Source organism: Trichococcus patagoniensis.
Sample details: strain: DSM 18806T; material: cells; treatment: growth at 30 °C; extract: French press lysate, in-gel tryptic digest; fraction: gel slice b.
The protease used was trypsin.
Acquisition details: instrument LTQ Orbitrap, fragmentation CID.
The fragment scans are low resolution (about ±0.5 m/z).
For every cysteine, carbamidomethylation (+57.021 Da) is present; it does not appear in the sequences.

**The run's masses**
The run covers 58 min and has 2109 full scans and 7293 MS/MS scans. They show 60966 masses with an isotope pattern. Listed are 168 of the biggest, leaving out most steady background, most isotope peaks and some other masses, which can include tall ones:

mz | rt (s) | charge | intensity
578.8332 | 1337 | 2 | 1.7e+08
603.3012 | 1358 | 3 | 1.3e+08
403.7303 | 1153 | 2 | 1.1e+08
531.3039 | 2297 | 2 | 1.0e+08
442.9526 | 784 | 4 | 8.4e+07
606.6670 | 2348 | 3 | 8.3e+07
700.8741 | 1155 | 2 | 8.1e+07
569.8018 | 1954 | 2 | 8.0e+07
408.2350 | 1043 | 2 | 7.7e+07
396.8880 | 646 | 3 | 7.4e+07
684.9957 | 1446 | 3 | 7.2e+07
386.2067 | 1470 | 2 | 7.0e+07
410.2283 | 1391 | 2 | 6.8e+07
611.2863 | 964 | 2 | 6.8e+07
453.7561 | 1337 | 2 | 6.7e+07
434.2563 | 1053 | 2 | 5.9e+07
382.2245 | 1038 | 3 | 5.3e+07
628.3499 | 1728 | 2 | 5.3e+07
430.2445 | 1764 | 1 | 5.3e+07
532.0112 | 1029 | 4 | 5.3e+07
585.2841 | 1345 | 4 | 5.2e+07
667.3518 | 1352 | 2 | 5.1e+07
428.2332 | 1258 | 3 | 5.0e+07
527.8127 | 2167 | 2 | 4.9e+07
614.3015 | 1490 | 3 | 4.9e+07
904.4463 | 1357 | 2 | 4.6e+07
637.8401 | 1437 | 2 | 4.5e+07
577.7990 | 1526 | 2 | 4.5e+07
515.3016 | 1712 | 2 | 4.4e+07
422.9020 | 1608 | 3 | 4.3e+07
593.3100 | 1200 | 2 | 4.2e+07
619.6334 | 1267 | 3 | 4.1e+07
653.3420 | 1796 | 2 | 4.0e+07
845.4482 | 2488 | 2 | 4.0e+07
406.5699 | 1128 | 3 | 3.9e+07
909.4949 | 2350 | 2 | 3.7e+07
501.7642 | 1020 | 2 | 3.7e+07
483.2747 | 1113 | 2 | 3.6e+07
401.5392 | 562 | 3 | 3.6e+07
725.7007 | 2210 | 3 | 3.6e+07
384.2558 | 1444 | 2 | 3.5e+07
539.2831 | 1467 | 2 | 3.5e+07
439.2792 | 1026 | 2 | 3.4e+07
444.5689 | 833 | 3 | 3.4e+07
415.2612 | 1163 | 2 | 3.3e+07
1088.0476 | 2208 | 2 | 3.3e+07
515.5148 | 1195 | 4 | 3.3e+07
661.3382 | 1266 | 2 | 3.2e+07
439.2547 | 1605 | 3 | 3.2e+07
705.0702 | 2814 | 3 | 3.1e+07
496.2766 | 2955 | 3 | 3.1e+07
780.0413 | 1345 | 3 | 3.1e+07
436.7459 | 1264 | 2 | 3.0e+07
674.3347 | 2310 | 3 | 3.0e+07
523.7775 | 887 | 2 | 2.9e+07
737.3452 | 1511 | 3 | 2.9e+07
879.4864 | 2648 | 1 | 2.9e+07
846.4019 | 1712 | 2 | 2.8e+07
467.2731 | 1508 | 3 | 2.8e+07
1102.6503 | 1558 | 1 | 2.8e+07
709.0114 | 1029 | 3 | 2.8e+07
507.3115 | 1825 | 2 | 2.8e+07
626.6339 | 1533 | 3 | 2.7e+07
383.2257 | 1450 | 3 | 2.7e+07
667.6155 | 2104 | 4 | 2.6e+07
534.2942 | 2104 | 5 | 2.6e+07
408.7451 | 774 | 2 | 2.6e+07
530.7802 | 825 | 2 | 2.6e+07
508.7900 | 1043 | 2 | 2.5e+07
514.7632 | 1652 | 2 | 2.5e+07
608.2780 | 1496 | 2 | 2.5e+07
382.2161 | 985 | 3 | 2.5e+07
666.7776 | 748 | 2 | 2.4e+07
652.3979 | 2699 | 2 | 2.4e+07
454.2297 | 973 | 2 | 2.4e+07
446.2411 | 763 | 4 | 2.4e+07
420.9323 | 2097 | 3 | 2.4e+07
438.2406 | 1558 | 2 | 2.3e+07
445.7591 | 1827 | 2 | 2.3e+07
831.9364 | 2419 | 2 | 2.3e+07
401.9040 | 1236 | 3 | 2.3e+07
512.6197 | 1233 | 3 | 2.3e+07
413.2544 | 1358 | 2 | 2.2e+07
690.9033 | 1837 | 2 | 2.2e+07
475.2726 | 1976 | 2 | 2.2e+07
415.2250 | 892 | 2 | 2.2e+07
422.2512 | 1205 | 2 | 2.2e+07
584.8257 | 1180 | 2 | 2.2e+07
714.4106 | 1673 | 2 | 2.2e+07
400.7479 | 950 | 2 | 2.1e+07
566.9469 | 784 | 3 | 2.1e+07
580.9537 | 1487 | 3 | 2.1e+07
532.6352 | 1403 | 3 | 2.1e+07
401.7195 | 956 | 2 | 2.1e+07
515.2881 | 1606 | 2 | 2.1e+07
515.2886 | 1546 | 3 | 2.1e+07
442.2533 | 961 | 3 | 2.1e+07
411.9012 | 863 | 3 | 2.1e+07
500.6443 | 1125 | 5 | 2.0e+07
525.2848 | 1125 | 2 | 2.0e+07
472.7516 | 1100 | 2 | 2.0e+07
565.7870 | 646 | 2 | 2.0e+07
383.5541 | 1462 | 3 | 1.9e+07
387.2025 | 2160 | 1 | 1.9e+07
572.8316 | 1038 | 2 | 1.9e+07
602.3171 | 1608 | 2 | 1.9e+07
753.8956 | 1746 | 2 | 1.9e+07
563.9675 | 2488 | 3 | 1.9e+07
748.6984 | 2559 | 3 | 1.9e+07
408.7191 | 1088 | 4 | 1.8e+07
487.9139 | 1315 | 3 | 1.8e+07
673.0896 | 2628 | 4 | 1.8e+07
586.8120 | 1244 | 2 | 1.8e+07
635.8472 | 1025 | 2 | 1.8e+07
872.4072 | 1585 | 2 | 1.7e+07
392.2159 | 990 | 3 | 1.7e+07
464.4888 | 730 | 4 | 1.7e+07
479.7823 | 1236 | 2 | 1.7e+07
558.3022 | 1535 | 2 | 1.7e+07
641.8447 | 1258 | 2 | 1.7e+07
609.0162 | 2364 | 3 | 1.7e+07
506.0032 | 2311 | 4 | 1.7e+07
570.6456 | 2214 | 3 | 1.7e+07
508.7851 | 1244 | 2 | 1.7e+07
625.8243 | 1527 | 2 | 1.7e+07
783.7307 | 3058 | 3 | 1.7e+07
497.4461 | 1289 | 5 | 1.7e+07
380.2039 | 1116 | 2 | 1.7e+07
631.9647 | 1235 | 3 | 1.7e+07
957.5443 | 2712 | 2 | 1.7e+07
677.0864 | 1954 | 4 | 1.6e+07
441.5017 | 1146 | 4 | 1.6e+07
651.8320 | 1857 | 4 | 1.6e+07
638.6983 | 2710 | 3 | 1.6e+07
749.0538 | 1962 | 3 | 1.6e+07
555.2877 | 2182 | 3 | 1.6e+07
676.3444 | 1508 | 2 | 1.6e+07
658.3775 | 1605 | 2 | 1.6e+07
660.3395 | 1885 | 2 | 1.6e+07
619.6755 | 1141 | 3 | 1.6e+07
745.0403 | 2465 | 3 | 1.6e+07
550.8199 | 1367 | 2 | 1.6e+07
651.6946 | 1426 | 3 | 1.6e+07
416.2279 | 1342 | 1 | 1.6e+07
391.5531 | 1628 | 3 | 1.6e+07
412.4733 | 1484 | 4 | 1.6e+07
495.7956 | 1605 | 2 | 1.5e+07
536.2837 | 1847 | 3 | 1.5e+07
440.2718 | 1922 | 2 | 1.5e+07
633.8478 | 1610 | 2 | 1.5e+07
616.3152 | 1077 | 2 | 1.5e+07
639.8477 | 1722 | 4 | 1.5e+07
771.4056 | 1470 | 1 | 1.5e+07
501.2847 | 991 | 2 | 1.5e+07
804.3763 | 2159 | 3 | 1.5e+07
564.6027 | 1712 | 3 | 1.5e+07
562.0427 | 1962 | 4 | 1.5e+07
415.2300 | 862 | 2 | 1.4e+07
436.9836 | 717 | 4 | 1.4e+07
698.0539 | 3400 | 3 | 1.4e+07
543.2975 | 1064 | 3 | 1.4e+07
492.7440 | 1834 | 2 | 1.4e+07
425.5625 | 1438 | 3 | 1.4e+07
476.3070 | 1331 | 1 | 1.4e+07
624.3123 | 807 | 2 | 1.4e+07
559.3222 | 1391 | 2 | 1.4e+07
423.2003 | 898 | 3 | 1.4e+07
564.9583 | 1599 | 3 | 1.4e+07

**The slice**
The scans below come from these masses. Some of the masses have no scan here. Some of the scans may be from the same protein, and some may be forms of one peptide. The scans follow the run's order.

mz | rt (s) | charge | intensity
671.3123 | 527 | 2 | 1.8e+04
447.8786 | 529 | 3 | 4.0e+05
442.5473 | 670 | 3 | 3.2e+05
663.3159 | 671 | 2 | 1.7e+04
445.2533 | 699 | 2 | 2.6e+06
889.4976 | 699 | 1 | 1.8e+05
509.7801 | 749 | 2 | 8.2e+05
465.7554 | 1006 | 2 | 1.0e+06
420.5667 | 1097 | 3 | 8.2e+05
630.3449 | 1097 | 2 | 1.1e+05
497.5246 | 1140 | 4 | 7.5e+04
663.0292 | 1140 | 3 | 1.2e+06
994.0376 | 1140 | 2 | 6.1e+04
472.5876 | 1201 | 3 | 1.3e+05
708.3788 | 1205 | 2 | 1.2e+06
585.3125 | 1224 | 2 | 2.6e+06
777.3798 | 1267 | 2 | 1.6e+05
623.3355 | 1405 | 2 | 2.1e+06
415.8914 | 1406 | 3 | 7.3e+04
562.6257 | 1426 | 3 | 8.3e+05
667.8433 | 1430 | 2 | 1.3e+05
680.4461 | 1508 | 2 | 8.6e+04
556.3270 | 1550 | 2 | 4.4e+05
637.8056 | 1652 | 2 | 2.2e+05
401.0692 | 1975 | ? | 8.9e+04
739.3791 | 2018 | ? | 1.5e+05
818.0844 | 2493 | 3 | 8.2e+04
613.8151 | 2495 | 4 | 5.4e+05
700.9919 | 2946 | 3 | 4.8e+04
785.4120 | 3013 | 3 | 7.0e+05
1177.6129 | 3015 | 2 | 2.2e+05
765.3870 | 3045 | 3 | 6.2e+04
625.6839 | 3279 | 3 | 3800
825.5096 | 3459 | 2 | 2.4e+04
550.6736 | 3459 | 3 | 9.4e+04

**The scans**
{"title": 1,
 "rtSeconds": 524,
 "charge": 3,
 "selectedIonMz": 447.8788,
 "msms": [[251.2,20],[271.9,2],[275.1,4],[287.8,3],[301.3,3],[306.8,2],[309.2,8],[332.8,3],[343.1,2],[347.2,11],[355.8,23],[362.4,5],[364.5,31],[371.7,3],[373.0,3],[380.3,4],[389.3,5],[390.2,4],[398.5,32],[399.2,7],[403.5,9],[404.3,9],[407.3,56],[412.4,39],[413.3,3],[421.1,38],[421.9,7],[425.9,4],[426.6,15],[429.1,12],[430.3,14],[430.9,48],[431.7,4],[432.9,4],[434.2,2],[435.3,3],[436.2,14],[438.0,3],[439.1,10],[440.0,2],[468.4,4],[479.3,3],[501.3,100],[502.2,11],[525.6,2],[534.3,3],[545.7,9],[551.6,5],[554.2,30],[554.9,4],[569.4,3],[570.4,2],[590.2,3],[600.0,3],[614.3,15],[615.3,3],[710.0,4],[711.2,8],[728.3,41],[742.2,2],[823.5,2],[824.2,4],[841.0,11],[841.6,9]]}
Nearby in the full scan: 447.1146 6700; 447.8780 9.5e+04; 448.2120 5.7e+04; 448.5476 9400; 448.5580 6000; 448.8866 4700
Candidate peptides:
- SM(ox)GHNGQIPEGAK: confident, 99%
Ions assigned: 251.2 is y(5)^2; 275.1 is y(3); 355.8 is b(7)-H2O^2; 364.5 is b(7)^2; 371.7 is y(7)^2; 412.4 is b(8)-H2O^2; 421.1 is b(8)^2; 429.1 is b(4); 501.3 is y(5); 502.2 is y(5) M+1; 614.3 is y(6); 615.3 is y(6) M+1; 728.3 is b(7); 841.6 is b(8)

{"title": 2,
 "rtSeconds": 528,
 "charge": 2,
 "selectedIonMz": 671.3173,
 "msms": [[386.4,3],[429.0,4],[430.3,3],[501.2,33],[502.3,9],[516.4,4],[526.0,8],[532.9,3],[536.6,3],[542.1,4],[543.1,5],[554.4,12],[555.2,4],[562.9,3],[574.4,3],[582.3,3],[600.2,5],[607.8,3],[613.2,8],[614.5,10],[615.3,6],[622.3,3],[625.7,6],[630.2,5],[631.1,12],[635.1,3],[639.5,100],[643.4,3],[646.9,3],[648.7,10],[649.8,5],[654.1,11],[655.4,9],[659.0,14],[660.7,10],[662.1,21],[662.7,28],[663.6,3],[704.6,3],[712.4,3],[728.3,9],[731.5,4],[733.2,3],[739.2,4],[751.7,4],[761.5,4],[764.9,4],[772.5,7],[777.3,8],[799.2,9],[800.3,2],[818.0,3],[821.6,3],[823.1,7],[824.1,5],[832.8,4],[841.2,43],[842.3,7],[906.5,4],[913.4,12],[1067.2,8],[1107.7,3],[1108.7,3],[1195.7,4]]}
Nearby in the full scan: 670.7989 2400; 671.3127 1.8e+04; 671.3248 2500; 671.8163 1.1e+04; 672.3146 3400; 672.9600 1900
The same neutral mass as scan 1, in a different charge state and at about the same time. The peaks in common include scan 1's b(4), b(7), b(8), y(5) and y(6).
Candidate peptides:
- SM(ox)GHNGQIPEGAK: confident, 99%
Ions assigned: 429.0 is b(4); 501.2 is y(5); 502.3 is y(5) M+1; 526.0 is b(5)-NH3; 543.1 is b(5); 554.4 is y(11)^2; 600.2 is b(6); 614.5 is y(6); 662.1 is precursor-H2O^2; 728.3 is b(7); 799.2 is y(8); 800.3 is y(8) M+1; 841.2 is b(8); 842.3 is b(8) M+1; 913.4 is y(9)

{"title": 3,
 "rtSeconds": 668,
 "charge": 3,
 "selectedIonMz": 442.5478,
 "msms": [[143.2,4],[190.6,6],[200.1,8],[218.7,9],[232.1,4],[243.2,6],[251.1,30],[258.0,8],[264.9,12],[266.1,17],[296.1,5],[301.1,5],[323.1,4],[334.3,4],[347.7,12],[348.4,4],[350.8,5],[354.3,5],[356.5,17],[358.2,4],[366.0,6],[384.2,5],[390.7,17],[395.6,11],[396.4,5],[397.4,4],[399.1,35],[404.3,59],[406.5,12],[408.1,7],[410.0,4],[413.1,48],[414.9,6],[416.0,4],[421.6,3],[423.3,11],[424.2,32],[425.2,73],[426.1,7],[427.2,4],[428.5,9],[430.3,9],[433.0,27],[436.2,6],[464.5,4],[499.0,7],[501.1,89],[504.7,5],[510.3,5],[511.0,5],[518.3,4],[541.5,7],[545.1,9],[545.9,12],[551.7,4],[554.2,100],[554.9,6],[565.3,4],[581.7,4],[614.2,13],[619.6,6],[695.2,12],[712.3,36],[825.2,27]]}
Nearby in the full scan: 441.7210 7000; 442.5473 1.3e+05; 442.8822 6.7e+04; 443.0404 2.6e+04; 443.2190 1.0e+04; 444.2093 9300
Compared with scan 1, the neutral mass is about 15.99 Da lighter. Recurring here: scan 1's y(5), y(5)^2 and y(6). Moved by the same mass, divided by the ion's charge: scan 1's b(7) to 712.3, b(7)^2 to 356.5, b(8) to 825.2.
Candidate peptides:
- SMGHNGQIPEGAK: confident, 99%
Ions assigned: 251.1 is y(5)^2; 258.0 is b(3)-H2O or y(3)-NH3; 347.7 is b(7)-H2O^2; 356.5 is b(7)^2; 404.3 is y(4); 413.1 is b(4) or b(8)^2; 501.1 is y(5); 554.2 is y(11)^2; 614.2 is y(6); 712.3 is b(7); 825.2 is b(8)

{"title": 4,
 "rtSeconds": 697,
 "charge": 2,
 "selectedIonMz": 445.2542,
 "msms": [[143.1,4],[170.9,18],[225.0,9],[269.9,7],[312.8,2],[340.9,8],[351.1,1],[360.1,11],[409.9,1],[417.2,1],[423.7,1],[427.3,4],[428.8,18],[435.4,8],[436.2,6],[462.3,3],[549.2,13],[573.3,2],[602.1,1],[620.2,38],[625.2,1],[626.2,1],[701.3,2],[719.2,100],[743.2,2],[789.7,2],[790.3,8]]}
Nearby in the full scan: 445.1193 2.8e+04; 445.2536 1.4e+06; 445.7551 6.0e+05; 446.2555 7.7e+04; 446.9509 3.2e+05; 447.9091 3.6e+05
Candidate peptides:
- VAVASSVEK: confident, 99%
Ions assigned: 143.1 is a(2); 170.9 is b(2); 269.9 is b(3); 340.9 is b(4); 360.1 is y(7)^2; 462.3 is y(4); 549.2 is y(5); 620.2 is y(6); 719.2 is y(7); 743.2 is b(8); 790.3 is y(8)

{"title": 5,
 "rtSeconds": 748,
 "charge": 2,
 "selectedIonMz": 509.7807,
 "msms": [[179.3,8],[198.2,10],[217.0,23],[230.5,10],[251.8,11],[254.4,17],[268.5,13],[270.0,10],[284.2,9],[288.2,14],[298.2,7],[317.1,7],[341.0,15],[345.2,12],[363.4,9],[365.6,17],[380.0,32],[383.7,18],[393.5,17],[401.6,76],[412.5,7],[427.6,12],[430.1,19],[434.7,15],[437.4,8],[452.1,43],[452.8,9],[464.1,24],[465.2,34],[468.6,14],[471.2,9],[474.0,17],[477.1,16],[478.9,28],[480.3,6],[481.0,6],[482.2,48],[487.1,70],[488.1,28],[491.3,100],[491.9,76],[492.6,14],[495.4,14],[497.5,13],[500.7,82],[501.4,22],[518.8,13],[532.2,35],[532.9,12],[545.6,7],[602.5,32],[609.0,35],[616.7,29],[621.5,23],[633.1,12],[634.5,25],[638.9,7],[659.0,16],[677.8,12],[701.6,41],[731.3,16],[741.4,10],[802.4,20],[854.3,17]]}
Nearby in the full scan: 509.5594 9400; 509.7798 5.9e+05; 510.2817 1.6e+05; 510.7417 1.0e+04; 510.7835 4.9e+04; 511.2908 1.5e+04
Candidate peptides:
- DTTVDKAIR: confident, 98%
Ions assigned: 217.0 is b(2); 288.2 is y(2); 401.6 is y(7)^2; 452.1 is y(8)^2; 487.1 is y(4); 488.1 is y(4) M+1; 500.7 is precursor-H2O^2; 532.2 is b(5); 602.5 is y(5); 701.6 is y(6); 731.3 is b(7); 802.4 is y(7)

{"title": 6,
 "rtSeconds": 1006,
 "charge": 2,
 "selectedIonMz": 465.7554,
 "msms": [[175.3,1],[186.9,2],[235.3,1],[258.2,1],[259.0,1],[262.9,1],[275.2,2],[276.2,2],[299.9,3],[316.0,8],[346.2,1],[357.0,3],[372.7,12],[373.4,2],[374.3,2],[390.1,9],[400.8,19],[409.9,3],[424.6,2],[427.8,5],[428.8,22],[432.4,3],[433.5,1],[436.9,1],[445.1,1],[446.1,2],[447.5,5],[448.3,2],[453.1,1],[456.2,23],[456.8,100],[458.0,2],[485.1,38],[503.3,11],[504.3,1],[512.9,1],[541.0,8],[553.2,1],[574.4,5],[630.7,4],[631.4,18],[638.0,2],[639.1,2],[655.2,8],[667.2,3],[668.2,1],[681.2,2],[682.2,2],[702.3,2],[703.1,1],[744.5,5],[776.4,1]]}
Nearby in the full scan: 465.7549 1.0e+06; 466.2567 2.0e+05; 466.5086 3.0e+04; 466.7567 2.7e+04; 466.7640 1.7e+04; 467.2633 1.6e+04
Candidate peptides:
- GEIGAINTR: confident, 99%
Ions assigned: 186.9 is b(2); 299.9 is b(3); 316.0 is y(6)^2; 357.0 is b(4); 372.7 is y(7)^2; 390.1 is y(3); 456.8 is precursor-H2O^2; 485.1 is y(4)-H2O; 503.3 is y(4); 504.3 is y(4) M+1; 541.0 is b(6); 574.4 is y(5); 631.4 is y(6); 655.2 is b(7); 744.5 is y(7)

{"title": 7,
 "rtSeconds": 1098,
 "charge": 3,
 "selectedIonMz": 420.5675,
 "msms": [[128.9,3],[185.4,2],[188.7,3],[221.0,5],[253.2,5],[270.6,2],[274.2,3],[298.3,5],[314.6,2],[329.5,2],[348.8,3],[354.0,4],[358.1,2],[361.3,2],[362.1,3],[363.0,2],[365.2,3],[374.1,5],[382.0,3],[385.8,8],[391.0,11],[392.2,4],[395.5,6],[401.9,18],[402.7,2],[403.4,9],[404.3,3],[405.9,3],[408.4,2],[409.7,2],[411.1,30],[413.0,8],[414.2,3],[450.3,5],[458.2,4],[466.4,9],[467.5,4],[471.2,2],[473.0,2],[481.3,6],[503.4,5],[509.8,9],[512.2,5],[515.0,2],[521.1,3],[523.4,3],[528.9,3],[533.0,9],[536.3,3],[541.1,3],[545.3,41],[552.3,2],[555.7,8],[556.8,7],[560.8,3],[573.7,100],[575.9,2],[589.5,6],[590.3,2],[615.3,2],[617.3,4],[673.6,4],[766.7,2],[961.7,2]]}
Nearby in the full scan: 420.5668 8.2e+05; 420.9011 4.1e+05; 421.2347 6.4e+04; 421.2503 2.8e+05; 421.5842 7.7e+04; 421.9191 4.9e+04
Candidate peptides:
- IGAGEIEVDTKK: confident, 99%
Ions assigned: 481.3 is y(8)^2; 509.8 is y(9)^2; 545.3 is y(10)^2; 573.7 is y(11)^2; 961.7 is y(8)

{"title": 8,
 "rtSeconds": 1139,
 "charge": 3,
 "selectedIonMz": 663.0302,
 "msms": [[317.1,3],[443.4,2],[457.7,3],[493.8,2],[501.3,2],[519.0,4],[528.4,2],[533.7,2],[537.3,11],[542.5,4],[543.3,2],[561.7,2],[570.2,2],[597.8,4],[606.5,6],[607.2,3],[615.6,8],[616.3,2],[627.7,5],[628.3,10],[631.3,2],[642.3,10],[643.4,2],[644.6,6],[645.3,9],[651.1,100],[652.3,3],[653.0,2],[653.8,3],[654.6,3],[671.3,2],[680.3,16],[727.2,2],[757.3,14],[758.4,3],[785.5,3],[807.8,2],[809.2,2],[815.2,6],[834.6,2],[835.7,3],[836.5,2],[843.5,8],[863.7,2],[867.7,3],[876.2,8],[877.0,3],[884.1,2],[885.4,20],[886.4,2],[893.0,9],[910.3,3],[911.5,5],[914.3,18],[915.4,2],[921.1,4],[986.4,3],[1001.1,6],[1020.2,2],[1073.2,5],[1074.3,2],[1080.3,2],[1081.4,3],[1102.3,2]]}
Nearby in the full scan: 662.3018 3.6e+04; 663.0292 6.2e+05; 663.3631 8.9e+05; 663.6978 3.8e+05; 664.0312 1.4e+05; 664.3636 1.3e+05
Candidate peptides:
- TTVAAKGDAVSTQEPITVAK: confident, 99%
Ions assigned: 317.1 is y(3); 457.7 is b(10)^2; 537.3 is y(10)^2; 615.6 is b(13)^2; 628.3 is y(6); 680.3 is b(14)^2 or y(13)^2; 727.2 is b(8)-NH3; 757.3 is y(7); 758.4 is y(7) M+1; 785.5 is b(16)^2; 807.8 is y(16)^2; 815.2 is b(9); 843.5 is y(17)^2; 885.4 is y(8); 886.4 is y(8) M+1; 893.0 is y(18)^2; 914.3 is b(10); 915.4 is b(10) M+1; 986.4 is y(9); 1102.3 is b(12)

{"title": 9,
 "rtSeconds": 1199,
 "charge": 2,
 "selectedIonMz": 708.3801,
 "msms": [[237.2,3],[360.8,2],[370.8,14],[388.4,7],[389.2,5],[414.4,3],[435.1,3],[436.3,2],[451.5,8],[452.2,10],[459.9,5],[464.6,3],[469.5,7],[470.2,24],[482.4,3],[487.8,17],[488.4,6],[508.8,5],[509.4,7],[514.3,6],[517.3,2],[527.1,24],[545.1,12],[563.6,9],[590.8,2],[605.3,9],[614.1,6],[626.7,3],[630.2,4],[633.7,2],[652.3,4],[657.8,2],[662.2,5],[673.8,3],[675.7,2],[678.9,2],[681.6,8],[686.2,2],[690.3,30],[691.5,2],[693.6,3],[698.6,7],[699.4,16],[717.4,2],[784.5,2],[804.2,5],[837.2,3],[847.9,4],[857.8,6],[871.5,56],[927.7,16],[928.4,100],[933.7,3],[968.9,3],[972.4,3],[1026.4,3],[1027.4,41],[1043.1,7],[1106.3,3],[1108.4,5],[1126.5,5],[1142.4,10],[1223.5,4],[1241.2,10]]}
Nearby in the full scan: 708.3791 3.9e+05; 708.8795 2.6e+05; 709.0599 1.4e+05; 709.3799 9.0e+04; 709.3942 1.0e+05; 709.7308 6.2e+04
Candidate peptides:
- TSTVVGPGSDAAVVR: confident, 99%
Ions assigned: 370.8 is b(4)-H2O; 389.2 is b(4); 464.6 is y(10)^2; 470.2 is b(5)-H2O; 514.3 is y(11)^2; 517.3 is a(6); 527.1 is b(6)-H2O; 545.1 is b(6); 563.6 is y(12)^2; 605.3 is y(13)-H2O^2; 630.2 is y(6); 657.8 is y(14)^2; 871.5 is y(9); 928.4 is y(10); 972.4 is b(11); 1027.4 is y(11); 1126.5 is y(12); 1142.4 is b(13); 1223.5 is b(14)-H2O; 1241.2 is b(14)

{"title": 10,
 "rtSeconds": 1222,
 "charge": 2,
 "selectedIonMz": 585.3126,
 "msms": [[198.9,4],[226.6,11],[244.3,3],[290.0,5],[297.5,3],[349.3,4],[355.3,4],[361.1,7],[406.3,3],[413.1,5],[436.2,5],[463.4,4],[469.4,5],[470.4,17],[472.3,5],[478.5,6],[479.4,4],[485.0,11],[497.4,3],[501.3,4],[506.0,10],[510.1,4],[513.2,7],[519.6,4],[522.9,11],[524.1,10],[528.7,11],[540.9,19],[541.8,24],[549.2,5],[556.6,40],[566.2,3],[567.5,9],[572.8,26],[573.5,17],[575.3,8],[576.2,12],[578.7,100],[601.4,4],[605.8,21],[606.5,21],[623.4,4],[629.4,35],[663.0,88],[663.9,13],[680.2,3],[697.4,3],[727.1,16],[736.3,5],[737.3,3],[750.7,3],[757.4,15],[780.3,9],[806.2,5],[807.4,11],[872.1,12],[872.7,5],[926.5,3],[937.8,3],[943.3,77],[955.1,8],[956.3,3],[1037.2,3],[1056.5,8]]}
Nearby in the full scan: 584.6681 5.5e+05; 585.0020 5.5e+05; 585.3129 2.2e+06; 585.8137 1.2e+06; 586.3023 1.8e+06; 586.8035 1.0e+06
Candidate peptides:
- ILADQPEIDR: confident, 99%
Ions assigned: 290.0 is y(2); 413.1 is b(4); 472.3 is y(8)^2; 513.2 is a(5); 528.7 is y(9)^2; 576.2 is precursor-H2O^2; 629.4 is y(5); 757.4 is y(6); 943.3 is y(8); 1056.5 is y(9)

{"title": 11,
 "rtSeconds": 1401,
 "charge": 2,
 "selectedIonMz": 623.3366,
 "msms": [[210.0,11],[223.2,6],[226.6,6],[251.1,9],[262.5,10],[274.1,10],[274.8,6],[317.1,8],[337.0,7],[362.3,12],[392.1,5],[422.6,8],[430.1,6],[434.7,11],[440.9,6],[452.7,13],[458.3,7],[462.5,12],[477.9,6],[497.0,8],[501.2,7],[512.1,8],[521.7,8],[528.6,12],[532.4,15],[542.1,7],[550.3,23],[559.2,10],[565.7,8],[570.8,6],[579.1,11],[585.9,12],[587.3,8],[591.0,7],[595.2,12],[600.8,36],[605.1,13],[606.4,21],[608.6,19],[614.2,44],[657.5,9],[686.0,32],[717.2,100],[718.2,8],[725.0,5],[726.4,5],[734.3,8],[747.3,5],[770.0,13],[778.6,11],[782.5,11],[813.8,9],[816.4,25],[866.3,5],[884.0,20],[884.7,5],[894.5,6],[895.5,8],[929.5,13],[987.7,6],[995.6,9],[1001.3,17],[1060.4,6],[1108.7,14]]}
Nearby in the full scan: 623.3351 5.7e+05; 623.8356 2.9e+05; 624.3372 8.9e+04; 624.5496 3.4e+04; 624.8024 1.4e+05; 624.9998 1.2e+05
Candidate peptides:
- MGQLVGNIASQK: confident, 99%
Ions assigned: 317.1 is b(3); 362.3 is y(3); 430.1 is b(4); 501.2 is a(5); 512.1 is b(5)-NH3; 614.2 is precursor-H2O^2; 717.2 is y(7); 718.2 is y(7) M+1; 816.4 is y(8); 866.3 is b(9)-H2O; 929.5 is y(9)

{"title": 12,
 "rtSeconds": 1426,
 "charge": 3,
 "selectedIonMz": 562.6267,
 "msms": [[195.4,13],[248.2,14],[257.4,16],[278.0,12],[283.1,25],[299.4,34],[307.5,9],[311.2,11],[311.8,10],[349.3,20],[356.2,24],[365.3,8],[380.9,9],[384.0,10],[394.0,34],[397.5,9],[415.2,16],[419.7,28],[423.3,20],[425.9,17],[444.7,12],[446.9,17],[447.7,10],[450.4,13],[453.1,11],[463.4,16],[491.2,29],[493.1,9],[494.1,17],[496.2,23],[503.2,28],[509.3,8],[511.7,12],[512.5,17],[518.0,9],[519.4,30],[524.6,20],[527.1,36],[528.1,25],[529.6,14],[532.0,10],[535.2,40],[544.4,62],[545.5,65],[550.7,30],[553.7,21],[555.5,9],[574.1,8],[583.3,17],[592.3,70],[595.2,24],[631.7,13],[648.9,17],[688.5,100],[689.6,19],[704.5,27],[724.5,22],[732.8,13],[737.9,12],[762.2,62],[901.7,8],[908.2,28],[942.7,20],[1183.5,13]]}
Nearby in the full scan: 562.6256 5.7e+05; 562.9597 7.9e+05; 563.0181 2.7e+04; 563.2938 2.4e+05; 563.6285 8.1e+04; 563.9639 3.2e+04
Candidate peptides:
- YFSTTRGEIGAINTR: confident, 98%
Ions assigned: 283.1 is a(2); 311.2 is b(2); 503.2 is y(4); 519.4 is b(9)-H2O^2; 592.3 is b(11)^2; 648.9 is b(12)^2; 688.5 is y(13)^2; 762.2 is y(14)^2; 1183.5 is b(11)

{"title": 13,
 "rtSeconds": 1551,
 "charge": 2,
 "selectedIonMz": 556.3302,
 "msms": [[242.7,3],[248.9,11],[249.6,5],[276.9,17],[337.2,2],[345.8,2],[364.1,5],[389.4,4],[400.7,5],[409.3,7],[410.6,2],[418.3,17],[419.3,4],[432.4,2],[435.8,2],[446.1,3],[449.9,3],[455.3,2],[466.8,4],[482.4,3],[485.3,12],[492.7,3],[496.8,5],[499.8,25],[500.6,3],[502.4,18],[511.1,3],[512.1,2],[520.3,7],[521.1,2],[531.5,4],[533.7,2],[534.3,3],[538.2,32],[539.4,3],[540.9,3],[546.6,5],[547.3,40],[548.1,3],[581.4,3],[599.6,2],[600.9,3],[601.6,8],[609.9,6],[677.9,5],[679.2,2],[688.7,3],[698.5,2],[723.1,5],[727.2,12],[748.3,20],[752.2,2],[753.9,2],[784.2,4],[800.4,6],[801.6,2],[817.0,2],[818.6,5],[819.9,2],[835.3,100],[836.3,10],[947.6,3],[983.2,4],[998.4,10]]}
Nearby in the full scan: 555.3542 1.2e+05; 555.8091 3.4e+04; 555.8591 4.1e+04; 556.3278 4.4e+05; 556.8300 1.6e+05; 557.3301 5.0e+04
Candidate peptides:
- IYSFVINKK: confident, 99%
Ions assigned: 248.9 is a(2); 276.9 is b(2); 364.1 is b(3); 418.3 is y(7)^2; 485.3 is y(4)-NH3; 499.8 is y(8)^2; 502.4 is y(4); 511.1 is b(4); 547.3 is precursor-H2O^2; 723.1 is b(6); 748.3 is y(6); 835.3 is y(7); 836.3 is y(7) M+1; 998.4 is y(8)

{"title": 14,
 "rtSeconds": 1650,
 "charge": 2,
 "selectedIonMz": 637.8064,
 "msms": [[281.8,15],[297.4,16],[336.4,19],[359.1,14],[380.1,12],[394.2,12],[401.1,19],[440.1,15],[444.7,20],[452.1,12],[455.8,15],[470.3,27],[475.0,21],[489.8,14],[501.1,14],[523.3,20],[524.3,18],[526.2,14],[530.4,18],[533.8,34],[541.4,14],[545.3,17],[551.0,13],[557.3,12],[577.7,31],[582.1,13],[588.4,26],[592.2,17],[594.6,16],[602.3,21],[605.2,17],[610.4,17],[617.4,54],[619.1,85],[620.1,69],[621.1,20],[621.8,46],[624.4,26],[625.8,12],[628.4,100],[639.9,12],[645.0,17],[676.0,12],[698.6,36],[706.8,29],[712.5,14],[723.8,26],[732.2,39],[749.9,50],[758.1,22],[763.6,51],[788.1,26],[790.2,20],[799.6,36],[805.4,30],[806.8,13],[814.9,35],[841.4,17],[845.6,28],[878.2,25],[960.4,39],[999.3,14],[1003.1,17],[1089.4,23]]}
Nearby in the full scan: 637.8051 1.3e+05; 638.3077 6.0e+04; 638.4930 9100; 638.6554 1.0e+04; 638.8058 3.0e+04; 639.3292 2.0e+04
Candidate peptides:
- NAEDIDFPTPR: confident, 99%
Ions assigned: 470.3 is y(4); 526.2 is b(5)-NH3; 545.3 is y(9)^2; 617.4 is y(5); 628.4 is precursor-H2O^2; 732.2 is y(6); 805.4 is b(7); 845.6 is y(7); 960.4 is y(8); 1089.4 is y(9)

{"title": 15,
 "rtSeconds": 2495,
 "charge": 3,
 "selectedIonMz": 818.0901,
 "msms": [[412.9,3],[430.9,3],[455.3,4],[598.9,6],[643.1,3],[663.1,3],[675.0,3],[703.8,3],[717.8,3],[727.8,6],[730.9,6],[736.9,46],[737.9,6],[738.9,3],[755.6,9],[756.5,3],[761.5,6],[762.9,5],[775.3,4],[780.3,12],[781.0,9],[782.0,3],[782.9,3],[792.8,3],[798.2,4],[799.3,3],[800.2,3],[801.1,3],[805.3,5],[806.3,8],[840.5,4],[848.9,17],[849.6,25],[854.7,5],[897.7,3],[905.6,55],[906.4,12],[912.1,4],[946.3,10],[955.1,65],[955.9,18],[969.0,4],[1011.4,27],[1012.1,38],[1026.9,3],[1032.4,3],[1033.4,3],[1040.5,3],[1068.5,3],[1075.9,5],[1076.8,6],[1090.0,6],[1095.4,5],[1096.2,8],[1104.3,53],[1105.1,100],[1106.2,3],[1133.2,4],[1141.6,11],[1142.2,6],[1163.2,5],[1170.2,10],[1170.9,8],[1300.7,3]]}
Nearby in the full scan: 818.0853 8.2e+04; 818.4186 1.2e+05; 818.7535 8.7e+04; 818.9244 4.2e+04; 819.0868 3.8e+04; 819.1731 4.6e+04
Candidate peptides:
- LMGEIVLATAEKTADRNGFGCAK: confident, 99%
Ions assigned: 598.9 is y(11)^2; 663.1 is y(12)^2; 736.9 is y(21)^3; 762.9 is y(14)^2; 848.9 is y(16)^2; 905.6 is y(17)^2; 946.3 is y(18)-H2O^2 or y(18)-NH3^2; 955.1 is y(18)^2; 1011.4 is y(19)^2; 1095.4 is y(10); 1104.3 is y(21)^2; 1170.2 is y(22)^2

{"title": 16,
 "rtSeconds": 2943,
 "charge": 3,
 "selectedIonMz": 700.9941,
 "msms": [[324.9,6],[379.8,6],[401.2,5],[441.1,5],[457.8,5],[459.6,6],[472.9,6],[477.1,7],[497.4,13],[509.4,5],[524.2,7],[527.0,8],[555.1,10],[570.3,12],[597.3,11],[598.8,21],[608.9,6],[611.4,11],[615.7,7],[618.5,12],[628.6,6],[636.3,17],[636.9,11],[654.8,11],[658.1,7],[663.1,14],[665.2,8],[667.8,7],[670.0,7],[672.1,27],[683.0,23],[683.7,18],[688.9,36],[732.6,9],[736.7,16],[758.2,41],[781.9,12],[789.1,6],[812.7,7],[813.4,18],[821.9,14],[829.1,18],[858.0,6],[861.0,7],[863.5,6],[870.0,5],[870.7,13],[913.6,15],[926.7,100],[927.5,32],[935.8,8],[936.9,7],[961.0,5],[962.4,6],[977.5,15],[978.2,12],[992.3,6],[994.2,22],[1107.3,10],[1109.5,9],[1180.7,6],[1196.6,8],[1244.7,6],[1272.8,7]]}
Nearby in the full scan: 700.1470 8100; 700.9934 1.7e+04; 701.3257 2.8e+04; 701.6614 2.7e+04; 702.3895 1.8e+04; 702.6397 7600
Candidate peptides:
- FTETDRLMDYAFSTFEK: confident, 99%
Ions assigned: 524.2 is y(4); 555.1 is b(9)^2; 636.9 is b(10)^2; 663.1 is b(11)-H2O^2; 672.1 is b(11)^2; 736.7 is b(12)-H2O^2; 758.2 is y(6); 789.1 is b(13)^2; 829.1 is y(7); 913.6 is b(15)^2; 926.7 is y(15)^2; 977.5 is y(16)^2; 978.2 is b(16)^2; 992.3 is y(8); 994.2 is b(8); 1107.3 is y(9); 1109.5 is b(9)

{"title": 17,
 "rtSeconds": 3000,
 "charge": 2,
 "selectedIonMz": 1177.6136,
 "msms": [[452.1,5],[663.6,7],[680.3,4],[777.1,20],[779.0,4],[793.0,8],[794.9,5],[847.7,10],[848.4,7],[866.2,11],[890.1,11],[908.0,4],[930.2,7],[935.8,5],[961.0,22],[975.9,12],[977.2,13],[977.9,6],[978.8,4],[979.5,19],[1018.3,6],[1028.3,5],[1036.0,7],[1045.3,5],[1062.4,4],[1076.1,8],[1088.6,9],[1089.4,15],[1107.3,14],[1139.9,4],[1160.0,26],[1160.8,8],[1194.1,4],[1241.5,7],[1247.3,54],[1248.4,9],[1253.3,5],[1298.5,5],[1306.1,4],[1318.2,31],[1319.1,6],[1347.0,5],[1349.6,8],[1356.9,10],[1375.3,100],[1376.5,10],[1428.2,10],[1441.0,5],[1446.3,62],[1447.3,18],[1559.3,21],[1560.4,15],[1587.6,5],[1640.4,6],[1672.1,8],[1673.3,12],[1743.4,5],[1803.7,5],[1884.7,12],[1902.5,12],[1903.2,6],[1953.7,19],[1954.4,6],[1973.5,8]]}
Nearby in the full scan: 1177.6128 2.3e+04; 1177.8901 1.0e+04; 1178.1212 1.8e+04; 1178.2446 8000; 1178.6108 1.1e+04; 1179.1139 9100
Candidate peptides:
- ISVTPIALIAGASDDTDYVAYAK: confident, 99%
Ions assigned: 452.1 is y(4); 777.1 is b(8)-H2O; 890.1 is b(9)-H2O; 930.2 is y(8); 977.2 is y(19)^2; 979.5 is b(10); 1018.3 is b(11)-H2O; 1045.3 is y(9); 1089.4 is b(12)-H2O; 1107.3 is b(12); 1247.3 is y(11); 1248.4 is y(11) M+1; 1318.2 is y(12); 1319.1 is y(12) M+1; 1375.3 is y(13); 1376.5 is y(13) M+1; 1428.2 is y(14)-H2O; 1446.3 is y(14); 1447.3 is y(14) M+1; 1559.3 is y(15); 1560.4 is y(15) M+1; 1640.4 is b(17); 1743.4 is y(17); 1803.7 is b(18); 1884.7 is b(19)-H2O; 1902.5 is b(19); 1953.7 is y(19)

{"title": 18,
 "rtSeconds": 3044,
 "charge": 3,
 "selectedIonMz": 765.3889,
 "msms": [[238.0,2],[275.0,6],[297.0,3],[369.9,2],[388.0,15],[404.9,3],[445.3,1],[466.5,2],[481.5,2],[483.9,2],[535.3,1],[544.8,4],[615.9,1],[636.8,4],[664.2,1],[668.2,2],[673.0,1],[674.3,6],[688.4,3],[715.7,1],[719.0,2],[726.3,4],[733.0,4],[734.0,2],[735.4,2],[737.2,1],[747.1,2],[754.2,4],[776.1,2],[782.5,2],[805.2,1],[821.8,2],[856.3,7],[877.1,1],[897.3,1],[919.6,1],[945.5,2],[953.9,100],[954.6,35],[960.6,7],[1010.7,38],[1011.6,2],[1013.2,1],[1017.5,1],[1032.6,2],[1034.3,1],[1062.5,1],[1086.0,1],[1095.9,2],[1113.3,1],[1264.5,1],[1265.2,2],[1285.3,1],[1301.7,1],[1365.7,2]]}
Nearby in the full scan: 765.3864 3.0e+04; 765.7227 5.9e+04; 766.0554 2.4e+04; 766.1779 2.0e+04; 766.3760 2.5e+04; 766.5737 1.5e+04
Candidate peptides:
- NCIPVFIDVWNDRIDYVR: probable, 90%
Ions assigned: 275.0 is b(2); 388.0 is b(3); 674.3 is y(16)^3; 726.3 is y(11)^2; 782.5 is y(12)^2; 856.3 is y(13)^2; 953.9 is y(15)^2; 1010.7 is y(16)^2

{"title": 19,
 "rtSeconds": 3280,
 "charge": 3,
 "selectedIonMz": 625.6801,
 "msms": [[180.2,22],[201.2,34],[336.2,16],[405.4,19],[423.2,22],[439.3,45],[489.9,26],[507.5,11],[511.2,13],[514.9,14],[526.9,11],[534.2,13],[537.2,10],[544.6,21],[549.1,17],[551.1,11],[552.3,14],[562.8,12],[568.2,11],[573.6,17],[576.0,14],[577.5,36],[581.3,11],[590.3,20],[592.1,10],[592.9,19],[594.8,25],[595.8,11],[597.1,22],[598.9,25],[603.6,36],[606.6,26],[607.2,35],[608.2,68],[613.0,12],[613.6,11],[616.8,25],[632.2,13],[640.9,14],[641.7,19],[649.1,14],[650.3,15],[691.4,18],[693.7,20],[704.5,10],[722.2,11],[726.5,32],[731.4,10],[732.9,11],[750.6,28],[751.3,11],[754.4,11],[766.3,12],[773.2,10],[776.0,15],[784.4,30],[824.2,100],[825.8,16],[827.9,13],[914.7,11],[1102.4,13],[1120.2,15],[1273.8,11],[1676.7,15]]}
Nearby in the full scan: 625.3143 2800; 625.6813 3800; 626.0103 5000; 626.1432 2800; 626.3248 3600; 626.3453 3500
Candidate peptides:
- DIFSMGARPIAILDSLR: confident, 99%
Ions assigned: 201.2 is a(2); 439.3 is b(8)^2; 577.5 is y(10)^2; 603.6 is y(5); 613.0 is y(11)^2; 641.7 is y(12)^2; 693.7 is b(13)^2; 722.2 is b(7); 750.6 is y(14)^2; 751.3 is b(14)^2; 824.2 is y(15)^2

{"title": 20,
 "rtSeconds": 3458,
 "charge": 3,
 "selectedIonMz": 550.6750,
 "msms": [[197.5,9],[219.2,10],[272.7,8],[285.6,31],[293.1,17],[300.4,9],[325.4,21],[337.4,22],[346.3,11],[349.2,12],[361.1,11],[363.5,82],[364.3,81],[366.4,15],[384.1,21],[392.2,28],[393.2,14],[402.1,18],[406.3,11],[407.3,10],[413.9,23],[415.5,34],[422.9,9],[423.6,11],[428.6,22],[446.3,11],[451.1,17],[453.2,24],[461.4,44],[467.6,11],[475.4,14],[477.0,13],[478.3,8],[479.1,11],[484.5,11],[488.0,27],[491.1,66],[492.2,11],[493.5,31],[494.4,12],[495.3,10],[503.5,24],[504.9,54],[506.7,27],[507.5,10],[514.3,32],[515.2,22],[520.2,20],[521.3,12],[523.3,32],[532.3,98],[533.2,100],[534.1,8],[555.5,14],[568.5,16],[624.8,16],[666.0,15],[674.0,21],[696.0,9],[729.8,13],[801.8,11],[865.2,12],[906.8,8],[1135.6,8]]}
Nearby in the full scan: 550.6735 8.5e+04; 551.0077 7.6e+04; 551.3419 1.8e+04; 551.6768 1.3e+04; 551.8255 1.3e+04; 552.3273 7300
Candidate peptides:
- IVNALQILAQALVQR: probable, 90%
Ions assigned: 402.1 is y(3); 506.7 is y(9)^2; 533.2 is b(10)^2; 568.5 is b(11)^2 or y(5)-H2O; 624.8 is b(12)^2; 1135.6 is b(11)

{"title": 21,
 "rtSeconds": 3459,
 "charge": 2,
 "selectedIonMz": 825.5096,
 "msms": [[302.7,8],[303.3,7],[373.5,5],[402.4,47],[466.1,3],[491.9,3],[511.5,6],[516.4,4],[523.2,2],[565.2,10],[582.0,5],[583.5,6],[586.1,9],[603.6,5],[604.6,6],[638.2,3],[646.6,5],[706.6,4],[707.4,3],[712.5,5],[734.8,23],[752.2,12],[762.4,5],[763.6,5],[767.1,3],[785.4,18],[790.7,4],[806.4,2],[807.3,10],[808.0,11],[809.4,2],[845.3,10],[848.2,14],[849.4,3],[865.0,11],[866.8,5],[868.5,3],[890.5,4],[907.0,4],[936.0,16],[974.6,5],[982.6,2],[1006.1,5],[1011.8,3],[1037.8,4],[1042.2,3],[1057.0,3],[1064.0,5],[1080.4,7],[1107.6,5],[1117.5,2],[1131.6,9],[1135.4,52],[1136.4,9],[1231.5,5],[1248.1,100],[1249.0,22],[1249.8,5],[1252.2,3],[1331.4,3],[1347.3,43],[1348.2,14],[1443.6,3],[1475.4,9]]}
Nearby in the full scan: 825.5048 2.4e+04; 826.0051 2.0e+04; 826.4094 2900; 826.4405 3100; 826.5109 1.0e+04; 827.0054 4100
Candidate peptides:
- IVNALQILAQALVQR: probable, 95%
Ions assigned: 303.3 is y(2); 402.4 is y(3); 511.5 is b(5); 586.1 is y(5); 752.2 is b(7); 785.4 is y(7); 1011.8 is y(9); 1135.4 is b(11); 1136.4 is b(11) M+1

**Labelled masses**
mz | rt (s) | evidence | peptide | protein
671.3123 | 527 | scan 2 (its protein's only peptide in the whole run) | SM(ox)GHNGQIPEGAK | 6-phospho-beta-glucosidase (A0A2T5IFV2) (rests on one peptide)
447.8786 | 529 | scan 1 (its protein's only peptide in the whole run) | SM(ox)GHNGQIPEGAK | 6-phospho-beta-glucosidase (A0A2T5IFV2) (rests on one peptide)
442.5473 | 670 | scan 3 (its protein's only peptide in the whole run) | SMGHNGQIPEGAK | 6-phospho-beta-glucosidase (A0A2T5IFV2) (rests on one peptide)
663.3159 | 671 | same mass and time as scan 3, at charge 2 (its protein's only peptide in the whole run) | SMGHNGQIPEGAK | 6-phospho-beta-glucosidase (A0A2T5IFV2) (rests on one peptide)
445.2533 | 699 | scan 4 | VAVASSVEK | serine-type D-Ala-D-Ala carboxypeptidase (A0A2T5IIE6)
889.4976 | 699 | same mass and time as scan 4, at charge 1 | VAVASSVEK | serine-type D-Ala-D-Ala carboxypeptidase (A0A2T5IIE6)
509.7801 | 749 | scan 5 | DTTVDKAIR | khpB
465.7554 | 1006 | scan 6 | GEIGAINTR | Glycosyl transferase family 1 (A0A2T5IQ76)
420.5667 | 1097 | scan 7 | IGAGEIEVDTKK | Glycosyl transferase family 1 (A0A2T5IQ76)
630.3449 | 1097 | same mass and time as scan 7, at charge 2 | IGAGEIEVDTKK | Glycosyl transferase family 1 (A0A2T5IQ76)
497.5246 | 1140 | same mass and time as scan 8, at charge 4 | TTVAAKGDAVSTQEPITVAK | serine-type D-Ala-D-Ala carboxypeptidase (A0A2T5IIE6)
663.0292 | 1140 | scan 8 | TTVAAKGDAVSTQEPITVAK | serine-type D-Ala-D-Ala carboxypeptidase (A0A2T5IIE6)
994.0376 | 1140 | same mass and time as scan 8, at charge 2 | TTVAAKGDAVSTQEPITVAK | serine-type D-Ala-D-Ala carboxypeptidase (A0A2T5IIE6)
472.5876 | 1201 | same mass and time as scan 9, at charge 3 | TSTVVGPGSDAAVVR | purL
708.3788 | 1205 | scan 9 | TSTVVGPGSDAAVVR | purL
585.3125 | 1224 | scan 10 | ILADQPEIDR | khpB
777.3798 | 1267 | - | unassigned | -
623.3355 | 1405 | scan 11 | MGQLVGNIASQK | UPF0210 protein C8U37_111108 (A0A2T5IJL5)
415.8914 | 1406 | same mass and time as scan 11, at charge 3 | MGQLVGNIASQK | UPF0210 protein C8U37_111108 (A0A2T5IJL5)
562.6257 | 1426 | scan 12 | YFSTTRGEIGAINTR | Glycosyl transferase family 1 (A0A2T5IQ76)
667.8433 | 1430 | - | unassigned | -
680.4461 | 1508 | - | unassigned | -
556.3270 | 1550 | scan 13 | IYSFVINKK | Glycosyl transferase family 1 (A0A2T5IQ76)
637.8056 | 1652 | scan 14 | NAEDIDFPTPR | Glycosyl transferase family 1 (A0A2T5IQ76)
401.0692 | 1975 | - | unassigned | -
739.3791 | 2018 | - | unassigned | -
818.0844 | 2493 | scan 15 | LMGEIVLATAEKTADRNGFGCAK | UPF0210 protein C8U37_111108 (A0A2T5IJL5)
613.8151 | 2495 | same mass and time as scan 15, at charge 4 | LMGEIVLATAEKTADRNGFGCAK | UPF0210 protein C8U37_111108 (A0A2T5IJL5)
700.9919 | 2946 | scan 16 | FTETDRLMDYAFSTFEK | serine-type D-Ala-D-Ala carboxypeptidase (A0A2T5IIE6)
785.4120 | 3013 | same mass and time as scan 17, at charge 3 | ISVTPIALIAGASDDTDYVAYAK | UPF0210 protein C8U37_111108 (A0A2T5IJL5)
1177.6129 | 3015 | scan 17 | ISVTPIALIAGASDDTDYVAYAK | UPF0210 protein C8U37_111108 (A0A2T5IJL5)
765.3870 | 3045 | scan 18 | NCIPVFIDVWNDRIDYVR | Glycosyl transferase family 1 (A0A2T5IQ76)
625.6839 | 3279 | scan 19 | DIFSMGARPIAILDSLR | purL
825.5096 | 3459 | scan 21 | IVNALQILAQALVQR | khpB
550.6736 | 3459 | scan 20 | IVNALQILAQALVQR | khpB

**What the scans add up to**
- Scans 4, 8 and 16: 3 peptides of serine-type D-Ala-D-Ala carboxypeptidase (C8U37_1134, A0A2T5IIE6). These scans cover residues 293-329 and 408-416 of its 447 residues.
- Scans 5, 10, 20 and 21: 3 peptides of RNA-binding protein KhpB (khpB, A0A2T5IIM1). These scans cover residues 8-16, 94-103 and 174-188 of its 271 residues.
- Scans 6, 7, 12, 13, 14 and 18: 6 peptides of Glycosyl transferase family 1 (C8U37_10243, A0A2T5IQ76). These scans cover residues 57-65, 94-111, 203-217, 243-253 and 299-310 of its 336 residues.
- Scans 9 and 19: 2 peptides of Phosphoribosylformylglycinamidine synthase subunit PurL (purL, A0A2T5IIH5). These scans cover residues 122-138 and 438-452 of its 742 residues.
- Scans 11, 15 and 17: 3 peptides of UPF0210 protein C8U37_111108 (C8U37_111108, A0A2T5IJL5). These scans cover residues 76-98, 164-186 and 253-264 of its 452 residues.